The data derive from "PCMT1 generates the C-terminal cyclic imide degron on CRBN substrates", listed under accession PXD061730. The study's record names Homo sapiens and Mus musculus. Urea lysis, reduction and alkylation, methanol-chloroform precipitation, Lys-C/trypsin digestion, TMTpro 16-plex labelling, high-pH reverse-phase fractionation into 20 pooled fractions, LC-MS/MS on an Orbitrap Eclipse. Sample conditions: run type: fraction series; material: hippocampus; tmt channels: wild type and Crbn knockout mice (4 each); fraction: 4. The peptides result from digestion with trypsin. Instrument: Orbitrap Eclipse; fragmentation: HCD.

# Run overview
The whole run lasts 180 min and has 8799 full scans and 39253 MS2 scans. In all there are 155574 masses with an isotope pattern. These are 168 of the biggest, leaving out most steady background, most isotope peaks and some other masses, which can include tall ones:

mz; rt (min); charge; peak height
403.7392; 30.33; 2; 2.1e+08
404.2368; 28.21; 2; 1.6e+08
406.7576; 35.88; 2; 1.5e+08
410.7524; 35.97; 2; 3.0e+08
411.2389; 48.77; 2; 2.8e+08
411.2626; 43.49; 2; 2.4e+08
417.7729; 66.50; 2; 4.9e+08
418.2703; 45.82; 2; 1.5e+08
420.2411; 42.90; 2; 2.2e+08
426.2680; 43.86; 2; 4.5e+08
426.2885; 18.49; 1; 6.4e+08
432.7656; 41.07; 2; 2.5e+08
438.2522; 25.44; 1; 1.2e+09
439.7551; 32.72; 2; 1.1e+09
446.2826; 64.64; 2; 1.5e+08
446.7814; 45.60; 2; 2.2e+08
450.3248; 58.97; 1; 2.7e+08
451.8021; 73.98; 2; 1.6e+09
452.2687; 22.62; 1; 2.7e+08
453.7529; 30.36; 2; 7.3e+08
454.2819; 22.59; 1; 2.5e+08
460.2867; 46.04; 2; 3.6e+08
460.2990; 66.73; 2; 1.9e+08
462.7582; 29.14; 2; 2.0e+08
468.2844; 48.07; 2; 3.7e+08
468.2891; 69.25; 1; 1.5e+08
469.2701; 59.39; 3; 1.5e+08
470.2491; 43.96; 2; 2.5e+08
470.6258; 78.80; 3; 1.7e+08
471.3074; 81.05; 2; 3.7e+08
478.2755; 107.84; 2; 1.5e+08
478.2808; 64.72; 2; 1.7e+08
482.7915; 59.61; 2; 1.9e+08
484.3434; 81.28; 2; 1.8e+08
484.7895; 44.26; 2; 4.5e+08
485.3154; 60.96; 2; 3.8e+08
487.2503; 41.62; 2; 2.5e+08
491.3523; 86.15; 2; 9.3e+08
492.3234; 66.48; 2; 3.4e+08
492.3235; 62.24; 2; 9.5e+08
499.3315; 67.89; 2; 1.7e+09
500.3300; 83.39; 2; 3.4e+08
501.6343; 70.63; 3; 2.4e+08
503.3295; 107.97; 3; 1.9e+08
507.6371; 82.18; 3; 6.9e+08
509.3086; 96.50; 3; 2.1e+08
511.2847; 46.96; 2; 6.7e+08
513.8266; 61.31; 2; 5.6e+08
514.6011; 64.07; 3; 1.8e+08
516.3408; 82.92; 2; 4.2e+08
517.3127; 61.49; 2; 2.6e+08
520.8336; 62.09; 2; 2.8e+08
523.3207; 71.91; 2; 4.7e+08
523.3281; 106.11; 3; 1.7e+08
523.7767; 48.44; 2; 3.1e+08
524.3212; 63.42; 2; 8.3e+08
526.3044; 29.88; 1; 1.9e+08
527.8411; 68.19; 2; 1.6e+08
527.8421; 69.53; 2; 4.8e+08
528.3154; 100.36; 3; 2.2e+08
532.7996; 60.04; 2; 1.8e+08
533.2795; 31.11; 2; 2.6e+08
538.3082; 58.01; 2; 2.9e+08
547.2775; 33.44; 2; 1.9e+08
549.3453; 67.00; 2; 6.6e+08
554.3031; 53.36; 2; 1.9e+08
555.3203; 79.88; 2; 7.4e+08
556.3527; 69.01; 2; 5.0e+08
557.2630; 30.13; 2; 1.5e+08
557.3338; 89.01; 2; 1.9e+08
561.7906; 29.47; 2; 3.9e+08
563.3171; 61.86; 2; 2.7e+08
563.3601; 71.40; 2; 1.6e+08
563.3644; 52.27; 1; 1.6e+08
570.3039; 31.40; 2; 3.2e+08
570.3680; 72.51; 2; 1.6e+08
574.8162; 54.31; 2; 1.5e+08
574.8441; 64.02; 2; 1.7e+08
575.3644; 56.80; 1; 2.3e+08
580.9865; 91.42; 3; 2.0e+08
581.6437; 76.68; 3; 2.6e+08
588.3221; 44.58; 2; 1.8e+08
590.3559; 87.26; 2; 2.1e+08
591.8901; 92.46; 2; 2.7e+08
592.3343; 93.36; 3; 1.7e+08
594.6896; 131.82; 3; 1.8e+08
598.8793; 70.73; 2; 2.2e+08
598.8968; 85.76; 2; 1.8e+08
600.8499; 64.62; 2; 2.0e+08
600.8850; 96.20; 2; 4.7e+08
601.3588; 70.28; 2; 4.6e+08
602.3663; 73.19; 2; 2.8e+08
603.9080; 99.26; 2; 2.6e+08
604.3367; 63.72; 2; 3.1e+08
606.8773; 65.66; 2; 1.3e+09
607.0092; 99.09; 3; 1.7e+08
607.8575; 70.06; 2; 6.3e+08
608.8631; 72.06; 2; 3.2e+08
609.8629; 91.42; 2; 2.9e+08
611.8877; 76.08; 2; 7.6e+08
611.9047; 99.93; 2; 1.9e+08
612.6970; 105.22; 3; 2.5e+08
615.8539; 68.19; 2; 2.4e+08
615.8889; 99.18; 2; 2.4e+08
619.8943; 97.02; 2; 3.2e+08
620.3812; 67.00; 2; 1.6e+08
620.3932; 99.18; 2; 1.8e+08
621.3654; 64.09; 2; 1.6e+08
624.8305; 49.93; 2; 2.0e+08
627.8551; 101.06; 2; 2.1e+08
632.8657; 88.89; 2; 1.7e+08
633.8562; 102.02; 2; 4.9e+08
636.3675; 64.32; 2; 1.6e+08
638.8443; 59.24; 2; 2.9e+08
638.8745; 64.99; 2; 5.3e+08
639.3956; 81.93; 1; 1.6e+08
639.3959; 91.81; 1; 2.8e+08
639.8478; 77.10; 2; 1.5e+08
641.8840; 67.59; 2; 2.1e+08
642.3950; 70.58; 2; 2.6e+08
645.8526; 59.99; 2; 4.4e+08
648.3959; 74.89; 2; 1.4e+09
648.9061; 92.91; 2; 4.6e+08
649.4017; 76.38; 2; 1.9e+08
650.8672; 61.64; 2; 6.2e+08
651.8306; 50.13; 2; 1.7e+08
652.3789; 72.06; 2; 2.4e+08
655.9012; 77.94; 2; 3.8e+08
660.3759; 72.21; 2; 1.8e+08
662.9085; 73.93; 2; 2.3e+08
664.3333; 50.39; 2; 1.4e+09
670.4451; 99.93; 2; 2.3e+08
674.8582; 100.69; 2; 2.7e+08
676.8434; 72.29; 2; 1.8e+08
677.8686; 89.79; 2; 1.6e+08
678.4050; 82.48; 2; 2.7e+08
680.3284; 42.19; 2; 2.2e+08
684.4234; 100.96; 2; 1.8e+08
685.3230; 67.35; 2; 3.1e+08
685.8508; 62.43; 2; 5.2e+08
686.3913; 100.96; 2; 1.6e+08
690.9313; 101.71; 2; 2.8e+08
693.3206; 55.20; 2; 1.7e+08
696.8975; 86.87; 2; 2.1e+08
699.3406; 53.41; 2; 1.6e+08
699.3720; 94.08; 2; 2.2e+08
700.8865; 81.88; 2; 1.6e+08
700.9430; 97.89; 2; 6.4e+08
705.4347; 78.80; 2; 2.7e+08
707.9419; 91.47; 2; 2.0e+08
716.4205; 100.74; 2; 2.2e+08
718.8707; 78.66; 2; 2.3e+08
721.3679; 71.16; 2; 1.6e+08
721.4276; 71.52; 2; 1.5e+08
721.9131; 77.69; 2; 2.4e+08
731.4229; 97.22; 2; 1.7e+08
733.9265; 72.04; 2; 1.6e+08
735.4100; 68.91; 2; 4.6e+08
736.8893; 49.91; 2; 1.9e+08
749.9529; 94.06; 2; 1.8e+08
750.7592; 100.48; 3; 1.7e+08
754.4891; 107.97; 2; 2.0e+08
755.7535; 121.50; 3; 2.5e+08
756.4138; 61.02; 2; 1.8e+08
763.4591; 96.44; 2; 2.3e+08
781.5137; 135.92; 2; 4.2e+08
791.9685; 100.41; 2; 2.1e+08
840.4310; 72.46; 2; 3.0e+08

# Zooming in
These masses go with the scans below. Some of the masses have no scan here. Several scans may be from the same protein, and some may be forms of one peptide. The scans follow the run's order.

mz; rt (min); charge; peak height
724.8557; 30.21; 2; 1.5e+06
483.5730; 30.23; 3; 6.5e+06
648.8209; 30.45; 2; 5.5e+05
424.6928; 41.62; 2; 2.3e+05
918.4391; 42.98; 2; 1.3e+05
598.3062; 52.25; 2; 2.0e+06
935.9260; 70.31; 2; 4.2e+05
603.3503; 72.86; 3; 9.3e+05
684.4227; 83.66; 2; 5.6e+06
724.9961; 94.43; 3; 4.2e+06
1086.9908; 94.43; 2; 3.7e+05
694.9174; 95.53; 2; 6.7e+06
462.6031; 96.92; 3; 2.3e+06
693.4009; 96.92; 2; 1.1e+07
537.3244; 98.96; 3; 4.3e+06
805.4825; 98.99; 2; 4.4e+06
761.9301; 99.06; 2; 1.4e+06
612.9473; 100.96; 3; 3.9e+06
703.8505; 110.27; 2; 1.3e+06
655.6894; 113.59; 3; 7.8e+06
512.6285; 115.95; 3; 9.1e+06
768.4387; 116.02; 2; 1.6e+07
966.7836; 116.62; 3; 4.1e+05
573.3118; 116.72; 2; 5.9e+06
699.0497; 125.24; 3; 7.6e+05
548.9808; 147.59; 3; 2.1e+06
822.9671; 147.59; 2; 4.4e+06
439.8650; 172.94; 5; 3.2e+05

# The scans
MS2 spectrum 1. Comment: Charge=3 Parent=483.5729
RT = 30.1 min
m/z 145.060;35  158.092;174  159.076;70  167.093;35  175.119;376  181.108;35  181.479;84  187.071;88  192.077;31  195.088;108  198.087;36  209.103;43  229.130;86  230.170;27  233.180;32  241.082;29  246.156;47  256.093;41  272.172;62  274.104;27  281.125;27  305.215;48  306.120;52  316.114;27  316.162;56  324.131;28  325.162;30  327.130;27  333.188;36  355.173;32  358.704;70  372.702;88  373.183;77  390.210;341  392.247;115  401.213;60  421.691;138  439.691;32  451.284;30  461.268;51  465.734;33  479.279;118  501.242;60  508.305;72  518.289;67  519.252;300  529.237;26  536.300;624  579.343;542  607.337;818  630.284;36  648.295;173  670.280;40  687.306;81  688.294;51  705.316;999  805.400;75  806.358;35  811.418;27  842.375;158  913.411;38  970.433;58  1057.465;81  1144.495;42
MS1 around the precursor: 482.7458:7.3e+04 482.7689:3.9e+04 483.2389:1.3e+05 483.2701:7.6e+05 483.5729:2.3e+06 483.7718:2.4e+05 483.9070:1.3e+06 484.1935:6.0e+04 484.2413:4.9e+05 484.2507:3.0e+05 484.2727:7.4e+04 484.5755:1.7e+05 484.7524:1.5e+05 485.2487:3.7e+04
Fragment matches: 175.119: y(1) +R, 246.156: y(2) +A, 333.188: y(3) +S, 390.210: y(4) +G, 519.252: y(5) +E, 648.295: y(6) +E, 705.316: y(7) +G, 842.375: y(8) +H, 421.691: y(8)^2, 913.411: y(9) +A, 970.433: y(10) +G, 1057.465: y(11) +S, 529.237: y(11)^2, 392.247: b(1) +(tmtpro)-S, 479.279: b(2) +S, 536.300: b(3) +G, 607.337: b(4) +A, 372.702: b(5)^2 +H, 401.213: b(6)^2 +G, 465.734: b(7)^2 +E, 158.092: y(1)-NH3, 229.130: y(2)-NH3, 316.162: y(3)-NH3, 373.183: y(4)-NH3, 501.242: y(5)-H2O, 630.284: y(6)-H2O, 687.306: y(7)-H2O, 688.294: y(7)-NH3, 461.268: b(2)-H2O, 518.289: b(3)-H2O, 451.284: a(2), 508.305: a(3), 579.343: a(4), 145.060: int(SG), 159.076: int(SA), 167.093: int(HG-CO), 181.108: int(AH-CO), 187.071: int(GE), 195.088: int(HG), 209.103: int(AH), 256.093: int(EGS-H2O), 274.104: int(EGS), 306.120: int(HGE-H2O), 316.114: int(GEE), 324.131: int(HGE), 305.215: whole tag
Sequence: (tmtpro)-SSGAHGEEGSAR
Estimated confidence: 0.99
Source protein: Cytochrome c oxidase subunit 6A1, mitochondrial (Cox6a1, P43024)

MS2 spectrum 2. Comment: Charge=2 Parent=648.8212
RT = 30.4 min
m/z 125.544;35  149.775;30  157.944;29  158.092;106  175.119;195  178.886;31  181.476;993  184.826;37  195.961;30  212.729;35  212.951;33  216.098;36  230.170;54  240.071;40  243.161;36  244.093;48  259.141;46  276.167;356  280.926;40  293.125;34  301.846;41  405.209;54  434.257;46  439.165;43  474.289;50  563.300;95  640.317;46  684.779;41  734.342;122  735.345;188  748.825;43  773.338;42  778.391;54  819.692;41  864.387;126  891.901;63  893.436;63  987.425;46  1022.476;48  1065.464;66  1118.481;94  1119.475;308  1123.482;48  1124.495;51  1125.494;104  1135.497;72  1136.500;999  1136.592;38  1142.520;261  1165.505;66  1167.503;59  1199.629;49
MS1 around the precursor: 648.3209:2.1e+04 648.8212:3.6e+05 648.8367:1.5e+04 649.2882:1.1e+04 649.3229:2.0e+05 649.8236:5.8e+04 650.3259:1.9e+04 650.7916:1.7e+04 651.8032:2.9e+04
Fragment matches: 175.119: y(1) +R, 276.167: y(2) +T, 405.209: y(3) +E, 734.342: y(6) +SQN, 434.257: b(1) +(tmtpro)-E, 563.300: b(2) +E, 778.391: b(4) +SQ, 158.092: y(1)-NH3, 259.141: y(2)-NH3
Sequence: (tmtpro)-EESQNETR
Estimated confidence: 0.98
Source protein: Liprin-alpha 1 (Ppfia1, B8QI33)

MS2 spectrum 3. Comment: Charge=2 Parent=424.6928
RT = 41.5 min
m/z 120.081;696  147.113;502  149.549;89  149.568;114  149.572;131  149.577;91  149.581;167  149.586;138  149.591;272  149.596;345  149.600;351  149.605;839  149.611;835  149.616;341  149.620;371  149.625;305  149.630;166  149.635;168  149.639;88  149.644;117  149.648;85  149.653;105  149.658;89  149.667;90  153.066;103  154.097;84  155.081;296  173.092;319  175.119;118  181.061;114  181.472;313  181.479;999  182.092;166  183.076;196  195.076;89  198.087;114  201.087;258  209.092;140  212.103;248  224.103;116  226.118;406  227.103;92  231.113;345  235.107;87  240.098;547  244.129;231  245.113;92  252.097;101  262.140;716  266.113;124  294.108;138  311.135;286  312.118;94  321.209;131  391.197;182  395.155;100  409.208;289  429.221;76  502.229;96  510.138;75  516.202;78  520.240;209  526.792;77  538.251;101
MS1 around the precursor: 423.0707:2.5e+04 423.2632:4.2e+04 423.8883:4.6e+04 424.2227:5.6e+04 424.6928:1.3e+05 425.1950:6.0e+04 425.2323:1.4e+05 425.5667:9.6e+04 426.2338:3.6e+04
Fragment matches: no assignments
Sequence: unknown

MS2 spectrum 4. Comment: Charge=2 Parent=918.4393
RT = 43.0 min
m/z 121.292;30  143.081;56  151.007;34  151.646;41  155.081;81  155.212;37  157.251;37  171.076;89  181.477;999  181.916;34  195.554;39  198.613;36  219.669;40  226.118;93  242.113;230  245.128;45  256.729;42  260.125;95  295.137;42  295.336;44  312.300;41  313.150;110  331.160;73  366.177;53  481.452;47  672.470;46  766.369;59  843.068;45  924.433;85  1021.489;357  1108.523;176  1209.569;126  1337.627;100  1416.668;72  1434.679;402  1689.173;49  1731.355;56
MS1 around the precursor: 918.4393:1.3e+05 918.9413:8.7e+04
Fragment matches: no assignments
Sequence: none found

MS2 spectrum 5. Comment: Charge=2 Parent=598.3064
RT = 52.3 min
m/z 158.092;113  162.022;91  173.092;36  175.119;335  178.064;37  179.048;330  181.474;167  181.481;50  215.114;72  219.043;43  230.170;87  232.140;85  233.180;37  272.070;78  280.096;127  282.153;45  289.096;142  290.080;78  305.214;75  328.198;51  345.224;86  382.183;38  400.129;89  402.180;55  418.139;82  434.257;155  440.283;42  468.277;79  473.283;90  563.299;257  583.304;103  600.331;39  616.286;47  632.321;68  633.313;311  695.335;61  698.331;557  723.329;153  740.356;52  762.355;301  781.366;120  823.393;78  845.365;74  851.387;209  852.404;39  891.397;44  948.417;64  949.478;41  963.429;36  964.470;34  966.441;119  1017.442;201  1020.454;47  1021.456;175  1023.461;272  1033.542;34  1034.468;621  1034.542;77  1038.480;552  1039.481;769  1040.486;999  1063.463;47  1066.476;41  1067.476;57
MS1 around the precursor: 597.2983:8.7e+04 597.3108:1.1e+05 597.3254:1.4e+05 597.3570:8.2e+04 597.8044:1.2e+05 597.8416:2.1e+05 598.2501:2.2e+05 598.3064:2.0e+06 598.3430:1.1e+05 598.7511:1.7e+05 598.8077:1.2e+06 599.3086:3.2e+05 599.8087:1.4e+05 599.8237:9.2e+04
Fragment matches: 175.119: y(1) +R, 232.140: y(2) +G, 345.224: y(3) +L, 473.283: y(4) +Q, 633.313: y(5) +C(cam), 762.355: y(6) +E, 434.257: b(1) +(tmtpro)-E, 563.299: b(2) +E, 723.329: b(3) +C(cam), 851.387: b(4) +Q, 964.470: b(5) +L, 158.092: y(1)-NH3, 215.114: y(2)-NH3, 328.198: y(3)-NH3, 616.286: y(5)-NH3, 695.335: a(3), 823.393: a(4), 400.129: int(EC(cam)Q-H2O), 402.180: int(C(cam)QL), 418.139: int(EC(cam)Q), 305.214: whole tag
Sequence: (tmtpro)-EEC(cam)QLGR
Estimated confidence: 0.99
Source protein: Tetraspanin-18 (Tspan18, Q80WR1)

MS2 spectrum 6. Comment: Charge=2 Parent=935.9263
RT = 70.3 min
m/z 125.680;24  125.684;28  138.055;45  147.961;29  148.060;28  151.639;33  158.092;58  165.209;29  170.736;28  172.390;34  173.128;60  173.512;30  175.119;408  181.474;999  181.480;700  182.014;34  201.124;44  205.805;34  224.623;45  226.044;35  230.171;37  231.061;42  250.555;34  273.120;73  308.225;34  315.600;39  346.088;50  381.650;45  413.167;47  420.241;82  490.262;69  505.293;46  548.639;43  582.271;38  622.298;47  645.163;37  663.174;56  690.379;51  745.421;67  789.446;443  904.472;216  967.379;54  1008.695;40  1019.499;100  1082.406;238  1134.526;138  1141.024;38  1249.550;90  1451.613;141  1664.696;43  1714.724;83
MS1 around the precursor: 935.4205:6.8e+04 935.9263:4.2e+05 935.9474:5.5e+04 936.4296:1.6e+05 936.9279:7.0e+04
Fragment matches: 175.119: y(1) +R, 490.262: y(4) +TVD, 690.379: y(6) +TV, 789.446: y(7) +V, 904.472: y(8) +D, 1019.499: y(9) +D, 1134.526: y(10) +D, 1249.550: y(11) +D, 1451.613: y(13) +SD, 420.241: b(1) +(tmtpro)-D, 622.298: b(3) +SD, 967.379: b(6) +DDD, 1082.406: b(7) +D, 158.092: y(1)-NH3, 273.120: y(2)-NH3, 173.128: int(VT-CO), 201.124: int(VT), 231.061: int(DD), 346.088: int(DDD)
Sequence: (tmtpro)-DSDDDDDVTVTVDR
Estimated confidence: 0.99
Source protein: Syntaxin-1A (Stx1a, O35526)

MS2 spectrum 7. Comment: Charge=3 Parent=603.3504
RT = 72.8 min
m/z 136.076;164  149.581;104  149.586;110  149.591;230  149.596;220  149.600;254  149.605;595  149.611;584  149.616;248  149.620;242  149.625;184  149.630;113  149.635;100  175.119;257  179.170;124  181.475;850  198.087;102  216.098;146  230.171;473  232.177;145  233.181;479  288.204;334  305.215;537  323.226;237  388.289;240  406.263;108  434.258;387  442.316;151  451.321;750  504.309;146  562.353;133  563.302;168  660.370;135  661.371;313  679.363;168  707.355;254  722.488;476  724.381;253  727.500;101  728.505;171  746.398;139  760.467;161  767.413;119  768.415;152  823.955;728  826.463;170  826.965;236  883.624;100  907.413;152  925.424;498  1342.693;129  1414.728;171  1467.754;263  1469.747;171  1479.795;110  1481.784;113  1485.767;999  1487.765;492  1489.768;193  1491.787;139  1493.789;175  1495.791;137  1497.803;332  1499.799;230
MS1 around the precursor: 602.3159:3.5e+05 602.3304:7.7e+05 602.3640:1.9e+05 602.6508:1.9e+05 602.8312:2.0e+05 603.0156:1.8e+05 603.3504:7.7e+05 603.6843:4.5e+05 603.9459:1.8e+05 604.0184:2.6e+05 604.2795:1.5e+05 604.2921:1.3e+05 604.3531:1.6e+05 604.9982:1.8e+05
Fragment matches: 451.321: y(1) +K(tmtpro), 883.624: y(2) +K(tmtpro), 442.316: y(2)^2, 434.258: b(1) +(tmtpro)-E, 563.302: b(2) +E, 707.355: b(4) +GS, 925.424: b(5) +W(diox), 679.363: b(6)^2 +K(tmtpro), 907.413: b(5)-H2O, 406.263: a(1), 305.215: whole tag
Sequence: (tmtpro)-EEGSW(diox)K(tmtpro)K(tmtpro)
Estimated confidence: 0.90
Source protein: Sodium/potassium-transporting ATPase subunit beta-1 (Atp1b1, P14094)

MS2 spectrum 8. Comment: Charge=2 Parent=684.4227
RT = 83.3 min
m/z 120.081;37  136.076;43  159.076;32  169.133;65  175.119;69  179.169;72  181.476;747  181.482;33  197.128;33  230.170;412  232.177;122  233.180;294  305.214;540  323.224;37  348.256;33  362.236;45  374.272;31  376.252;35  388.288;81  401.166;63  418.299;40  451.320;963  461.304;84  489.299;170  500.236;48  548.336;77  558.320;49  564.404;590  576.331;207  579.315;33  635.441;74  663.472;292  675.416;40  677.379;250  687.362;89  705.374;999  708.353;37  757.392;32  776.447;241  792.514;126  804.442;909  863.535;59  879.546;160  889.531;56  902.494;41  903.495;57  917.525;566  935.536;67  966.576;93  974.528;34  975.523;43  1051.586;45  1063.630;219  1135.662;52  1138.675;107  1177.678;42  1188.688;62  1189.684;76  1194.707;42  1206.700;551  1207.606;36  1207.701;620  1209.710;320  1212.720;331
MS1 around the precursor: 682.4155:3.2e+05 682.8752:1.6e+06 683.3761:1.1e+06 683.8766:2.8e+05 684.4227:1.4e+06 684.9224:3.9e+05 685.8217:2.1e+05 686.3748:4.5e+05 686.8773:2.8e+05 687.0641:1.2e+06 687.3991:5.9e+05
Fragment matches: 451.320: y(1) +K(tmtpro), 564.404: y(2) +I, 663.472: y(3) +V, 792.514: y(4) +E, 879.546: y(5) +S, 966.576: y(6) +S, 489.299: b(2) +(tmtpro)-PS, 576.331: b(3) +S, 705.374: b(4) +E, 804.442: b(5) +V, 917.525: b(6) +I, 558.320: b(3)-H2O, 687.362: b(4)-H2O, 374.272: a(1), 461.304: a(2), 548.336: a(3), 677.379: a(4), 776.447: a(5), 889.531: a(6), 675.416: prec-H2O^2, 305.214: whole tag
Sequence: (tmtpro)-PSSEVIK(tmtpro)
Estimated confidence: 0.99
Source protein: ELAV-like protein 1 (Elavl1, P70372)

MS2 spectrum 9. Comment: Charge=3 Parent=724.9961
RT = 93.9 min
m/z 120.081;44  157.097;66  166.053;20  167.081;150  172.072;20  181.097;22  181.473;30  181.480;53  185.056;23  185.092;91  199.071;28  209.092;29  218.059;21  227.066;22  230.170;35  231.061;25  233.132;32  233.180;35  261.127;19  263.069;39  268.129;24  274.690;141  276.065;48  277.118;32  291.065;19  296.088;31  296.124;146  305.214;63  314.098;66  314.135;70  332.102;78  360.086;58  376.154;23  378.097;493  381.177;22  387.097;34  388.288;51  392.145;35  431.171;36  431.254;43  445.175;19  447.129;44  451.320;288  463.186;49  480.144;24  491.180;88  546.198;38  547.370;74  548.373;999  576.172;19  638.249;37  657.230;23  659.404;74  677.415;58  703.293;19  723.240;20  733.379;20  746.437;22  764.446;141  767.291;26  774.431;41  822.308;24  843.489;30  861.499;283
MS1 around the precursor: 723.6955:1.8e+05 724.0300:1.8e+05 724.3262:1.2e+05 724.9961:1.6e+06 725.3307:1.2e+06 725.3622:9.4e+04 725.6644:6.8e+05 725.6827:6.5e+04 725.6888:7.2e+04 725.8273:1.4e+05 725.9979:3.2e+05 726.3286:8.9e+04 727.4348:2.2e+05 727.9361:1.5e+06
Fragment matches: 451.320: y(1) +K(tmtpro), 548.373: y(2) +P, 274.690: y(2)^2, 677.415: y(3) +E, 764.446: y(4) +S, 861.499: y(5) +P, 431.254: y(5)^2, 231.061: b(2) +DD, 378.097: b(3) +M(ox), 491.180: b(4) +I, 638.249: b(5) +F, 767.291: b(6) +E, 659.404: y(3)-H2O, 746.437: y(4)-H2O, 843.489: y(5)-H2O, 314.098: b(3)-CH4SO, 360.086: b(3)-H2O, 703.293: b(6)-CH4SO, 463.186: a(4), 157.097: int(PS-CO), 167.081: int(PS-H2O), 172.072: int(GN), 185.092: int(PS), 218.059: int(C(cam)G), 233.132: int(M(ox)I-CO), 261.127: int(M(ox)I), 263.069: int(DM(ox)), 276.065: int(DC(cam)), 277.118: int(FE), 296.124: int(PSE-H2O), 314.135: int(PSE), 332.102: int(C(cam)GN), 376.154: int(DM(ox)I), 392.145: int(FED), 431.171: int(C(cam)GNV), 447.129: int(DC(cam)GN), 120.081: Imm-F, 305.214: whole tag
Sequence: DDM(ox)IFEDC(cam)GNVPSEPK(tmtpro)
Estimated confidence: 0.99
Source protein: Sodium/potassium-transporting ATPase subunit beta-1 (Atp1b1, P14094)

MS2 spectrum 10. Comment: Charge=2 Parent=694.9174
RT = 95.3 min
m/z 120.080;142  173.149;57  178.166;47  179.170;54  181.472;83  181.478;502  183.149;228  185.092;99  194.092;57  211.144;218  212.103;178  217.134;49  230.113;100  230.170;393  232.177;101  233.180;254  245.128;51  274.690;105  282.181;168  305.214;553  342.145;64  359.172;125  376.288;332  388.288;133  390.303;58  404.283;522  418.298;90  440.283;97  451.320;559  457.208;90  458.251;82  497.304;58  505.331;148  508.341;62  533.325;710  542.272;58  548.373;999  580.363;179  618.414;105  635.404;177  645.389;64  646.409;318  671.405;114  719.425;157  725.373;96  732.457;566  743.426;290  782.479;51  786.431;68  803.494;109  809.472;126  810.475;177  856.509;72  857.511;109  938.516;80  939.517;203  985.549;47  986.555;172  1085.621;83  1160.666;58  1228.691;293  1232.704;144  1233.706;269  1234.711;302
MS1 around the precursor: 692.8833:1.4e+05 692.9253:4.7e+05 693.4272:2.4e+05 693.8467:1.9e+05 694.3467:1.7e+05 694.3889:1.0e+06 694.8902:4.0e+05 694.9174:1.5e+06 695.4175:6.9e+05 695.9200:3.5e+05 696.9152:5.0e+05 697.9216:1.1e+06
Fragment matches: no assignments
Sequence: unassigned

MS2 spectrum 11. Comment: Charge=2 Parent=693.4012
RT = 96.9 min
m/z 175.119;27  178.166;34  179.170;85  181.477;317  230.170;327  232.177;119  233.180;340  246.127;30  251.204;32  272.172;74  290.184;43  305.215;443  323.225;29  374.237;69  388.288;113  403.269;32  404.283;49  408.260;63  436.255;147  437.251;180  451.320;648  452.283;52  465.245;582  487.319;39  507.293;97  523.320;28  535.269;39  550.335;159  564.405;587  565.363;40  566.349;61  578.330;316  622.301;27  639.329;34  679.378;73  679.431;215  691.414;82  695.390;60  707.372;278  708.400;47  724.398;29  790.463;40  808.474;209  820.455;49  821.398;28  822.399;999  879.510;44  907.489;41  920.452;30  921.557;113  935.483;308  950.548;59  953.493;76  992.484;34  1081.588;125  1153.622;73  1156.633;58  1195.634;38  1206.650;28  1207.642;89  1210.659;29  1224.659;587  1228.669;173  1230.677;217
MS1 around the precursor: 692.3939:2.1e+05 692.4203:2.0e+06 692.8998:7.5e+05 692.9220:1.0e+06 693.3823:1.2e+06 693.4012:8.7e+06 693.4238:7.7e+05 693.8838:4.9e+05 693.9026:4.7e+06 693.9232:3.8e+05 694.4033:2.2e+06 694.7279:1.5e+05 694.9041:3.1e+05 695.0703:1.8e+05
Fragment matches: 451.320: y(1) +K(tmtpro), 566.349: y(2) +D, 695.390: y(3) +E, 808.474: y(4) +L, 879.510: y(5) +A, 950.548: y(6) +A, 436.255: b(1) +(tmtpro)-M, 507.293: b(2) +A, 578.330: b(3) +A, 691.414: b(4) +L, 820.455: b(5) +E, 935.483: b(6) +D, 790.463: y(4)-H2O, 408.260: a(1), 550.335: a(3), 907.489: a(6), 305.215: whole tag
Sequence: (tmtpro)-MAALEDK(tmtpro)
Estimated confidence: 0.99
Source protein: Liprin-alpha 1 (Ppfia1, B8QI33)

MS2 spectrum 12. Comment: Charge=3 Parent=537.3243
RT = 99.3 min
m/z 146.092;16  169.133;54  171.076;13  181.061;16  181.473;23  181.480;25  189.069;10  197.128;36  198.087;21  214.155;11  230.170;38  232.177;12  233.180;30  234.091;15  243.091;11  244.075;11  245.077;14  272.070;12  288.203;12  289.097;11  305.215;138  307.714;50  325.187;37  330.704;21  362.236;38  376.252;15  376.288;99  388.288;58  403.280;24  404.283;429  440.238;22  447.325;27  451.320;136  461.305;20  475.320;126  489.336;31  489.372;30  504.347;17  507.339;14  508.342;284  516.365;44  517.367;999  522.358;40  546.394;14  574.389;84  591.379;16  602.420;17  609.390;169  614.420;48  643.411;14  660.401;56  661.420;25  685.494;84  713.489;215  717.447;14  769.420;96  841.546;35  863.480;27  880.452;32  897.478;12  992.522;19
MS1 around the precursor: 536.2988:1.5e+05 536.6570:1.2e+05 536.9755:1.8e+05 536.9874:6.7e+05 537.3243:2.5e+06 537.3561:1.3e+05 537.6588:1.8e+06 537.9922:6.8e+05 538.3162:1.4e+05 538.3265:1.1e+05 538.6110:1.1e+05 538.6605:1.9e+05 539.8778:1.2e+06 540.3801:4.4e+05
Fragment matches: 451.320: y(1) +K(tmtpro), 508.342: y(2) +G, 609.390: y(3) +T, 769.420: y(4) +C(cam), 897.478: y(5) +Q, 404.283: b(1) +(tmtpro)-V, 517.367: b(2) +L, 614.420: b(3) +P, 713.489: b(4) +V, 841.546: b(5) +Q, 591.379: y(3)-H2O, 880.452: y(5)-NH3, 440.238: y(5)-H2O^2, 376.288: a(1), 489.372: a(2), 685.494: a(4), 169.133: int(PV-CO), 197.128: int(PV), 289.097: int(QC(cam)), 325.187: int(PVQ), 305.215: whole tag
Sequence: (tmtpro)-VLPVQC(cam)TGK(tmtpro)
Estimated confidence: 0.99
Source protein: Sodium/potassium-transporting ATPase subunit beta-1 (Atp1b1, P14094)

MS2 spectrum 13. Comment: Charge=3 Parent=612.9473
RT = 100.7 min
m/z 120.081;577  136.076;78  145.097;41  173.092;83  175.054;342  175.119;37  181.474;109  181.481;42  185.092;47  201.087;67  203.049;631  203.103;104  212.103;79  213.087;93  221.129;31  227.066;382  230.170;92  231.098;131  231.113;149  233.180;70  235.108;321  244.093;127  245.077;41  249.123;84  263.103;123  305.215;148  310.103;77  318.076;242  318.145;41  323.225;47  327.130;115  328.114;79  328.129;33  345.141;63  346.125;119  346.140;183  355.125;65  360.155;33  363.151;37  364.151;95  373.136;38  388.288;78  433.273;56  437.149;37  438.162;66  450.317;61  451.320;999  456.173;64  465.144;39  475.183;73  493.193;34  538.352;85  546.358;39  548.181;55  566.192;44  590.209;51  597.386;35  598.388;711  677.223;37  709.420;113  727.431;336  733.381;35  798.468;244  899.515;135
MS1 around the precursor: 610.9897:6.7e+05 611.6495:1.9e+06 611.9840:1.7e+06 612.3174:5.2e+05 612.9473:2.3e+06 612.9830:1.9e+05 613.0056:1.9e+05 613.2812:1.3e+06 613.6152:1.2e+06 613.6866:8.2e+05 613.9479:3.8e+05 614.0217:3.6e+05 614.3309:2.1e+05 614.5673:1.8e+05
Fragment matches: 451.320: y(1) +K(tmtpro), 598.388: y(2) +F, 727.431: y(3) +E, 798.468: y(4) +A, 899.515: y(5) +T, 203.049: b(1) +(ac)-C(cam), 318.076: b(2) +D, 465.144: b(3) +F, 566.192: b(4) +T, 709.420: y(3)-H2O, 548.181: b(4)-H2O, 677.223: b(5)-H2O, 175.054: a(1), 437.149: a(3), 145.097: int(TA-CO), 173.092: int(TA), 201.087: int(AE), 203.103: int(TE-CO), 213.087: int(TE-H2O), 221.129: int(FT-CO), 227.066: int(ED-H2O), 231.098: int(TE), 231.113: int(FT-H2O), 235.108: int(DF-CO), 244.093: int(DQ), 245.077: int(ED), 249.123: int(FT), 263.103: int(DF), 327.130: int(DQT-H2O), 328.114: int(TED-H2O), 345.141: int(DQT), 346.125: int(TED), 346.140: int(DFT-H2O), 355.125: int(EDQ-H2O), 364.151: int(DFT), 373.136: int(EDQ), 493.193: int(DFTE), 120.081: Imm-F, 305.215: whole tag
Sequence: (ac)-C(cam)DFTEDQTAEFK(tmtpro)
Estimated confidence: 0.99
Source protein: Myosin light polypeptide 6 (Myl6, Q60605)

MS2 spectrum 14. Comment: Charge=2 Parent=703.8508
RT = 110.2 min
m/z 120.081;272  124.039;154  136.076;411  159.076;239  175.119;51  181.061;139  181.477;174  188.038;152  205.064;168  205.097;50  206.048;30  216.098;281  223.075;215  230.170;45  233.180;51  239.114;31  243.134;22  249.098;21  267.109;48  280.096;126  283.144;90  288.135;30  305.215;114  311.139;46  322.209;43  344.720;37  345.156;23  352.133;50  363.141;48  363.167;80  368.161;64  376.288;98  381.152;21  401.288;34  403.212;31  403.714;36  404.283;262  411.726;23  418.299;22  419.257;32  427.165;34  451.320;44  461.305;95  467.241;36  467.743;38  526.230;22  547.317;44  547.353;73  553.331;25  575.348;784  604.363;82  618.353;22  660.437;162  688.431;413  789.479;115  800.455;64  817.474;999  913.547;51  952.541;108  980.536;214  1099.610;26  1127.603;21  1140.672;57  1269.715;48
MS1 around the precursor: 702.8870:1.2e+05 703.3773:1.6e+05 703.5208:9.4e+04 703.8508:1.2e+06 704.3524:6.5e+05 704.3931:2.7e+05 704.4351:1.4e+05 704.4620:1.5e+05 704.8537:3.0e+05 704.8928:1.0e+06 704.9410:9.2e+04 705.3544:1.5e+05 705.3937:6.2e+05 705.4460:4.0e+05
Fragment matches: 223.075: y(2) +M(ox)G, 280.096: y(3) +G, 427.165: y(4) +F, 404.283: b(1) +(tmtpro)-V, 461.305: b(2) +G, 575.348: b(3) +N, 688.431: b(4) +I, 817.474: b(5) +E, 980.536: b(6) +Y, 1127.603: b(7) +F, 159.076: y(2)-CH4SO, 205.064: y(2)-H2O, 216.098: y(3)-CH4SO, 363.167: y(4)-CH4SO, 526.230: y(5)-CH4SO, 800.455: b(5)-NH3, 376.288: a(1), 547.353: a(3), 660.437: a(4), 789.479: a(5), 952.541: a(6), 1099.610: a(7), 205.097: int(FG), 243.134: int(IE), 283.144: int(YF-CO), 311.139: int(YF), 352.133: int(FGM(ox)), 368.161: int(YFG), 120.081: Imm-F, 136.076: Imm-Y, 305.215: whole tag
Sequence: (tmtpro)-VGNIEYFGM(ox)G
Estimated confidence: 0.99
Source protein: Sodium/potassium-transporting ATPase subunit beta-1 (Atp1b1, P14094)

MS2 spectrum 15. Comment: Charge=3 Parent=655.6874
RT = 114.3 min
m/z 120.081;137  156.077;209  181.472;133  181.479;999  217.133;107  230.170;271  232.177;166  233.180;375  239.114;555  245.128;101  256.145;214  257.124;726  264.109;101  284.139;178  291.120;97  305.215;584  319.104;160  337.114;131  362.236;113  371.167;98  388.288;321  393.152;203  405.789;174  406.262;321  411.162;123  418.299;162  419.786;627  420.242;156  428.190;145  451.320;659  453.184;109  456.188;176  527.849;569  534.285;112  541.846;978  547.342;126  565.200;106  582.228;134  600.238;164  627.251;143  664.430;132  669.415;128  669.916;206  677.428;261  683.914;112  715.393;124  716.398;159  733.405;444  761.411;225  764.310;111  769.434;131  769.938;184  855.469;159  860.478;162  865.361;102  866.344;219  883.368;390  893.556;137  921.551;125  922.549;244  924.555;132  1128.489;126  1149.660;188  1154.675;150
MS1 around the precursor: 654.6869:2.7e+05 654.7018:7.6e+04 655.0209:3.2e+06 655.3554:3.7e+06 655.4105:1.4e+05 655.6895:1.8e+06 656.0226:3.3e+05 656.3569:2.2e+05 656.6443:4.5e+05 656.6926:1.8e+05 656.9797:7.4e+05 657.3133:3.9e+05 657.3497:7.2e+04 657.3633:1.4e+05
Fragment matches: 257.124: y(2) +HT, 371.167: y(3) +N, 428.190: y(4) +G, 600.238: y(6) +GD, 883.368: y(8) +PW, 406.262: b(1) +(tmtpro)-T, 419.786: b(2)^2 +K(tmtpro), 541.846: b(4)^2 +PF, 769.434: b(8)^2, 239.114: y(2)-H2O, 411.162: y(4)-NH3, 582.228: y(6)-H2O, 865.361: y(8)-H2O, 866.344: y(8)-NH3, 456.188: int(PWGD), 627.251: int(PWGDGN), 677.428: int(K(tmtpro)PF), 120.081: Imm-F, 305.215: whole tag, 769.938: b(8)^2 M+1
Sequence: (tmtpro)-TK(tmtpro)PFPWGDGNHT
Estimated confidence: 0.99
Source protein: Cytochrome c oxidase subunit 6A1, mitochondrial (Cox6a1, P43024)

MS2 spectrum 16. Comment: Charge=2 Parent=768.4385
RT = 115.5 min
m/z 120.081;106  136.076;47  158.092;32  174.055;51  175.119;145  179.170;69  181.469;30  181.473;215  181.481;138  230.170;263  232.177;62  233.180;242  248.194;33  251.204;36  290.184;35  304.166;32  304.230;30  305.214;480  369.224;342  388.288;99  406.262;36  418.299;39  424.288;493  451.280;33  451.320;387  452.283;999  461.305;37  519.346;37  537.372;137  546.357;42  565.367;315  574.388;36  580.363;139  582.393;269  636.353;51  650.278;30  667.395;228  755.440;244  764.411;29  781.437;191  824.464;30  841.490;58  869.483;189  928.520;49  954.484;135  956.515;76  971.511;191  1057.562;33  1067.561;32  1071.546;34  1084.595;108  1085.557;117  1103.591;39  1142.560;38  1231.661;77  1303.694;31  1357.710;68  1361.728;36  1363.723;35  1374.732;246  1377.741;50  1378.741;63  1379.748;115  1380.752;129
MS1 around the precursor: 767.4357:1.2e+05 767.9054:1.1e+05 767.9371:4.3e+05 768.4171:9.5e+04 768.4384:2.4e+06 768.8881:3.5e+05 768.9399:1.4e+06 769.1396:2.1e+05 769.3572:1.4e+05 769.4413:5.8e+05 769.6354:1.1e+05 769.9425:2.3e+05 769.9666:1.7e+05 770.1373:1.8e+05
Fragment matches: 451.320: y(1) +K(tmtpro), 580.363: y(2) +E, 667.395: y(3) +S, 781.437: y(4) +N, 971.511: y(5) +W(kyn), 1084.595: y(6) +I, 452.283: b(1) +(tmtpro)-F, 565.367: b(2) +I, 755.440: b(3) +W(kyn), 869.483: b(4) +N, 956.515: b(5) +S, 1085.557: b(6) +E, 764.411: y(4)-NH3, 954.484: y(5)-NH3, 424.288: a(1), 537.372: a(2), 841.490: a(4), 928.520: a(5), 1057.562: a(6), 304.166: int(IW(kyn)), 120.081: Imm-F, 305.214: whole tag
Sequence: (tmtpro)-FIW(kyn)NSEK(tmtpro)
Estimated confidence: 0.90
Source protein: Sodium/potassium-transporting ATPase subunit beta-1 (Atp1b1, P14094)

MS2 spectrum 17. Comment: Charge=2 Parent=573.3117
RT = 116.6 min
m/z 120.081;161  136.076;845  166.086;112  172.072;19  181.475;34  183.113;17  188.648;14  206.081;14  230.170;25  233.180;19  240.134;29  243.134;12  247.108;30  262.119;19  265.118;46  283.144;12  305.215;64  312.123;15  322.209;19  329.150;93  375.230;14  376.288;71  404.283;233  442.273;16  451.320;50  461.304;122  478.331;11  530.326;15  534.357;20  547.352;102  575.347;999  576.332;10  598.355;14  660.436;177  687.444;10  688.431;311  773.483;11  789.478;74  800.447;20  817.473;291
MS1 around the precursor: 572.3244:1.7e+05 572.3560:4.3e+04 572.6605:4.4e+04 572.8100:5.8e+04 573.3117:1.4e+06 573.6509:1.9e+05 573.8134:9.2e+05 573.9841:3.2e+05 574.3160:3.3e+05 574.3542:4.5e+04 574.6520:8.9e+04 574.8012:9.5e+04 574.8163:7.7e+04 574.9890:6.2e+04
Against scan 14, the neutral mass is about 261.08 Da lighter. Shared peaks include scan 14's b(1), b(2), b(3), b(4) and b(5). Shifted by that mass: that scan's y(4) to 166.086 (y(1) here).
Fragment matches: 166.086: y(1) +F, 329.150: y(2) +Y, 404.283: b(1) +(tmtpro)-V, 461.304: b(2) +G, 575.347: b(3) +N, 688.431: b(4) +I, 817.473: b(5) +E, 800.447: b(5)-NH3, 376.288: a(1), 547.352: a(3), 660.436: a(4), 789.478: a(5), 172.072: int(GN), 243.134: int(IE), 120.081: Imm-F, 136.076: Imm-Y, 305.215: whole tag
Sequence: (tmtpro)-VGNIEYF
Estimated confidence: 0.99
Source protein: Sodium/potassium-transporting ATPase subunit beta-1 (Atp1b1, P14094)

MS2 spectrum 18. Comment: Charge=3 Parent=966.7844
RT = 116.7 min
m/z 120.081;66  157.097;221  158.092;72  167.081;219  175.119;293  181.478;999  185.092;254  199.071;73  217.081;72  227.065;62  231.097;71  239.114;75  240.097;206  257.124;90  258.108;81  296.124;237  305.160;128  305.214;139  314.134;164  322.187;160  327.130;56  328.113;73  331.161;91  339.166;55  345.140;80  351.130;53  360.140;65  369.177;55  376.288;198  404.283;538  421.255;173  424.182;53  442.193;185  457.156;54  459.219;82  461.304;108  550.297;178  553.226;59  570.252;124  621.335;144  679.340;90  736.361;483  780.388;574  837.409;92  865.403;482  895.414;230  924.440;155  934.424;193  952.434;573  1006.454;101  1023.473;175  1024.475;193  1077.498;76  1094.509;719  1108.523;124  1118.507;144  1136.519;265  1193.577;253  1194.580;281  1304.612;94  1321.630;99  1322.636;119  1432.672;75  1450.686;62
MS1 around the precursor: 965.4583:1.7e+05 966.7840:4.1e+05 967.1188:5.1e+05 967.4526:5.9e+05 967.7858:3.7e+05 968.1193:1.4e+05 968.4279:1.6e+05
Fragment matches: 175.119: y(1) +R, 322.187: y(2) +F, 421.255: y(3) +V, 550.297: y(4) +E, 679.340: y(5) +E, 780.388: y(6) +T, 895.414: y(7) +D, 1023.473: y(8) +Q, 1094.509: y(9) +A, 1193.577: y(10) +V, 1321.630: y(11) +Q, 404.283: b(1) +(tmtpro)-V, 461.304: b(2) +G, 621.335: b(3) +C(cam), 736.361: b(4) +D, 865.403: b(5) +E, 952.434: b(6) +S, 1136.519: b(8) +PS, 158.092: y(1)-NH3, 305.160: y(2)-NH3, 1006.454: y(8)-NH3, 1304.612: y(11)-NH3, 1432.672: y(12)-NH3, 934.424: b(6)-H2O, 1118.507: b(8)-H2O, 376.288: a(1), 837.409: a(5), 924.440: a(6), 1108.523: a(8), 157.097: int(SP-CO), 167.081: int(SP-H2O), 185.092: int(SP), 199.071: int(ES-H2O), 217.081: int(ES), 231.097: int(TE), 240.097: int(EQ-H2O), 257.124: int(QQ), 258.108: int(EQ), 296.124: int(ESP-H2O), 314.134: int(ESP), 327.130: int(SEQ-H2O), 345.140: int(SEQ), 360.140: int(TEE), 369.177: int(SPSP), 442.193: int(PSEQ), 570.252: int(PSEQQ), 120.081: Imm-F, 305.214: whole tag, 1024.475: y(8) M+1, 1194.580: y(10) M+1, 1322.636: y(11) M+1
Sequence: (tmtpro)-VGC(cam)DESPSPSEQQVAQDTEEVFR
Estimated confidence: 0.99
Source protein: Bcl-2 homologous antagonist/killer (Bak1, O08734)

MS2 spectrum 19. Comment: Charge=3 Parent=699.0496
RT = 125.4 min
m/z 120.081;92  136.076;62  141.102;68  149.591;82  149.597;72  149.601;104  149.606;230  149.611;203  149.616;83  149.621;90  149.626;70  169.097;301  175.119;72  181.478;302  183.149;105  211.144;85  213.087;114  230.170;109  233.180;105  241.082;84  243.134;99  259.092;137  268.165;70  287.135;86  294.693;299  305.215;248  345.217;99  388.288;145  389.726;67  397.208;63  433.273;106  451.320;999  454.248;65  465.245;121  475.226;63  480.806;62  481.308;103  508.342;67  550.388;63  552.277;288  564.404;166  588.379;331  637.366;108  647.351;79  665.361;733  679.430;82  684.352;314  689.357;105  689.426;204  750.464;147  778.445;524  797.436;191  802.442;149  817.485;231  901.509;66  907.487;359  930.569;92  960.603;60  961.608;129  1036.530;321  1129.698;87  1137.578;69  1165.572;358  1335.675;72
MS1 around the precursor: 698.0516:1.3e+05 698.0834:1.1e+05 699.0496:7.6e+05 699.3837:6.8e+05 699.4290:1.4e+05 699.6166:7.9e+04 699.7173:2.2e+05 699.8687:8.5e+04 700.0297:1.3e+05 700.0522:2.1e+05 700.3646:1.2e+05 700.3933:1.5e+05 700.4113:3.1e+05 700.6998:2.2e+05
Fragment matches: 451.320: y(1) +K(tmtpro), 588.379: y(2) +H, 294.693: y(2)^2, 689.426: y(3) +T, 345.217: y(3)^2, 817.485: y(5) +GA, 930.569: y(6) +L, 465.245: b(1) +(tmtpro)-C(cam), 552.277: b(2) +S, 665.361: b(3) +L, 778.445: b(4) +L, 907.487: b(5) +E, 1036.530: b(6) +E, 1165.572: b(7) +E, 1335.675: b(9) +LG, 647.351: b(3)-H2O, 637.366: a(3), 1137.578: a(7), 241.082: int(EE-H2O), 243.134: int(LE), 259.092: int(EE), 305.215: whole tag
Sequence: (tmtpro)-C(cam)SLLEEELGATHK(tmtpro)
Estimated confidence: 0.99
Source protein: Liprin-alpha 1 (Ppfia1, B8QI33)

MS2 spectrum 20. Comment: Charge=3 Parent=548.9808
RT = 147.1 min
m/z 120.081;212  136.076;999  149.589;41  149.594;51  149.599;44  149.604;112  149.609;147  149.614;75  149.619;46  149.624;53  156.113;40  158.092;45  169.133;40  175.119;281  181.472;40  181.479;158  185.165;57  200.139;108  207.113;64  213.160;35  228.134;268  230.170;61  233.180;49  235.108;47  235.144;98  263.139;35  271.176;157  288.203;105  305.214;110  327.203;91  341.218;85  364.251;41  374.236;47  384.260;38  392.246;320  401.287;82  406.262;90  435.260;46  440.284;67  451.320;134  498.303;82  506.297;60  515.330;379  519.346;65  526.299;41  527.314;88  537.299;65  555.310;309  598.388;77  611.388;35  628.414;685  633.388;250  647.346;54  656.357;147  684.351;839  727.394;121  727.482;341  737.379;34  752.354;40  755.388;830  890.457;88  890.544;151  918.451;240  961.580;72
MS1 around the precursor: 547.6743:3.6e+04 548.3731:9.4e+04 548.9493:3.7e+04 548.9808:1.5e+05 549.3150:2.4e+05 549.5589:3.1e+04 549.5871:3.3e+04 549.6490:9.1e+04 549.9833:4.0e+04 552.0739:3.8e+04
Fragment matches: 175.119: y(1) +R, 288.203: y(2) +I, 401.287: y(3) +I, 515.330: y(4) +N, 628.414: y(5) +L, 727.482: y(6) +V, 890.544: y(7) +Y, 961.580: y(8) +A, 392.246: b(1) +(tmtpro)-S, 555.310: b(2) +Y, 684.351: b(3) +E, 755.388: b(4) +A, 918.451: b(5) +Y, 158.092: y(1)-NH3, 271.176: y(2)-NH3, 384.260: y(3)-NH3, 498.303: y(4)-NH3, 611.388: y(5)-NH3, 537.299: b(2)-H2O, 737.379: b(4)-H2O, 527.314: a(2), 656.357: a(3), 727.394: a(4), 890.457: a(5), 185.165: int(VL-CO), 200.139: int(LN-CO), 207.113: int(AY-CO), 213.160: int(VL), 228.134: int(LN), 235.108: int(AY), 235.144: int(YV-CO), 263.139: int(YV), 327.203: int(VLN), 341.218: int(LNI), 440.284: int(VLNI), 136.076: Imm-Y, 305.214: whole tag
Sequence: (tmtpro)-SYEAYVLNIIR
Estimated confidence: 0.99
Source protein: Sodium/potassium-transporting ATPase subunit beta-1 (Atp1b1, P14094)

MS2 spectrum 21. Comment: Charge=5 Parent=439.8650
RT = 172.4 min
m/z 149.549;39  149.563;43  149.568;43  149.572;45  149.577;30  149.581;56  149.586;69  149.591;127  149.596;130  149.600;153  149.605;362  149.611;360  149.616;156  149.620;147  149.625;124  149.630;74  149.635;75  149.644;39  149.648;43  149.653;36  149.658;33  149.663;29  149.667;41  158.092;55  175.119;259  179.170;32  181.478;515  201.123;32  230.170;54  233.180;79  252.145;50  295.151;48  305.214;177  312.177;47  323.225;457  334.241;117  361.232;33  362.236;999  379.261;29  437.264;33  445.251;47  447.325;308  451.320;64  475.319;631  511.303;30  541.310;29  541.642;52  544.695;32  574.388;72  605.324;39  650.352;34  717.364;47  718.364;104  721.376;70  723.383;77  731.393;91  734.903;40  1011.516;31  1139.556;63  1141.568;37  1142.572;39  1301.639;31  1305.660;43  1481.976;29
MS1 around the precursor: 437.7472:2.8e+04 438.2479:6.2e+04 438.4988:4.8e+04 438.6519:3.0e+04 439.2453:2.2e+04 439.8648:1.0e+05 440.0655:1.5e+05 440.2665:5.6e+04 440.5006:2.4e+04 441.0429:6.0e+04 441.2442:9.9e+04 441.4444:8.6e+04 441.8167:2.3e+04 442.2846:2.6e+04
Fragment matches: no assignments
Sequence: no peptide assigned

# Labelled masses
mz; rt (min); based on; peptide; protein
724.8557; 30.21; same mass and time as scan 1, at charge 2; (tmtpro)-SSGAHGEEGSAR; Cox6a1
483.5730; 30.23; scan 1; (tmtpro)-SSGAHGEEGSAR; Cox6a1
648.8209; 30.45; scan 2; (tmtpro)-EESQNETR; Ppfia1
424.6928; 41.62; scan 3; unlabelled; -
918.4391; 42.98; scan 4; unlabelled; -
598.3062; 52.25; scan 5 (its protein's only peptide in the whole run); (tmtpro)-EEC(cam)QLGR; Tspan18 (rests on one peptide)
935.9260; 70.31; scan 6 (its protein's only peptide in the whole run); (tmtpro)-DSDDDDDVTVTVDR; Stx1a (rests on one peptide)
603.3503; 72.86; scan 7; (tmtpro)-EEGSW(diox)K(tmtpro)K(tmtpro); Atp1b1
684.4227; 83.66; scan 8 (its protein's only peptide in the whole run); (tmtpro)-PSSEVIK(tmtpro); Elavl1 (rests on one peptide)
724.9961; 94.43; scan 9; DDM(ox)IFEDC(cam)GNVPSEPK(tmtpro); Atp1b1
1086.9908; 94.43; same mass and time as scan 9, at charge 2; DDM(ox)IFEDC(cam)GNVPSEPK(tmtpro); Atp1b1
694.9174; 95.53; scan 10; unlabelled; -
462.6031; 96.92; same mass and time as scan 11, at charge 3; (tmtpro)-MAALEDK(tmtpro); Ppfia1
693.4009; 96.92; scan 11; (tmtpro)-MAALEDK(tmtpro); Ppfia1
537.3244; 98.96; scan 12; (tmtpro)-VLPVQC(cam)TGK(tmtpro); Atp1b1
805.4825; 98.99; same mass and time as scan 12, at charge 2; (tmtpro)-VLPVQC(cam)TGK(tmtpro); Atp1b1
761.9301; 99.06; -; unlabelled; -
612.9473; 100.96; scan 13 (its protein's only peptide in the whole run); (ac)-C(cam)DFTEDQTAEFK(tmtpro); Myl6 (rests on one peptide)
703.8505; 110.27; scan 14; (tmtpro)-VGNIEYFGM(ox)G; Atp1b1
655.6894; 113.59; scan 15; (tmtpro)-TK(tmtpro)PFPWGDGNHT; Cox6a1
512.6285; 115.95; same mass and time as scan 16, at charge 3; (tmtpro)-FIW(kyn)NSEK(tmtpro); Atp1b1
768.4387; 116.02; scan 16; (tmtpro)-FIW(kyn)NSEK(tmtpro); Atp1b1
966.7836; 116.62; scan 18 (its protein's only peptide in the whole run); (tmtpro)-VGC(cam)DESPSPSEQQVAQDTEEVFR; Bak1 (rests on one peptide)
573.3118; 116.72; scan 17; (tmtpro)-VGNIEYF; Atp1b1
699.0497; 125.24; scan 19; (tmtpro)-C(cam)SLLEEELGATHK(tmtpro); Ppfia1
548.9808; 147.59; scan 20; (tmtpro)-SYEAYVLNIIR; Atp1b1
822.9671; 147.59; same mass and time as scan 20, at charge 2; (tmtpro)-SYEAYVLNIIR; Atp1b1
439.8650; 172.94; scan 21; unlabelled; -

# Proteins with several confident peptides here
- Scans 1 and 15: 2 peptides of Cytochrome c oxidase subunit 6A1, mitochondrial (Cox6a1, P43024). These scans cover residues 27-38 and 83-94 of its 111 residues.
- Scans 2, 11 and 19: 3 peptides of Liprin-alpha 1 (Ppfia1, B8QI33). These scans cover residues 189-201, 494-500 and 1104-1111 of its 1267 residues.
- Scans 7, 9, 12, 14, 16, 17 and 20: 7 peptides of Sodium/potassium-transporting ATPase subunit beta-1 (Atp1b1, P14094). These scans cover residues 8-21, 97-107, 119-134, 209-217 and 225-234 of its 304 residues.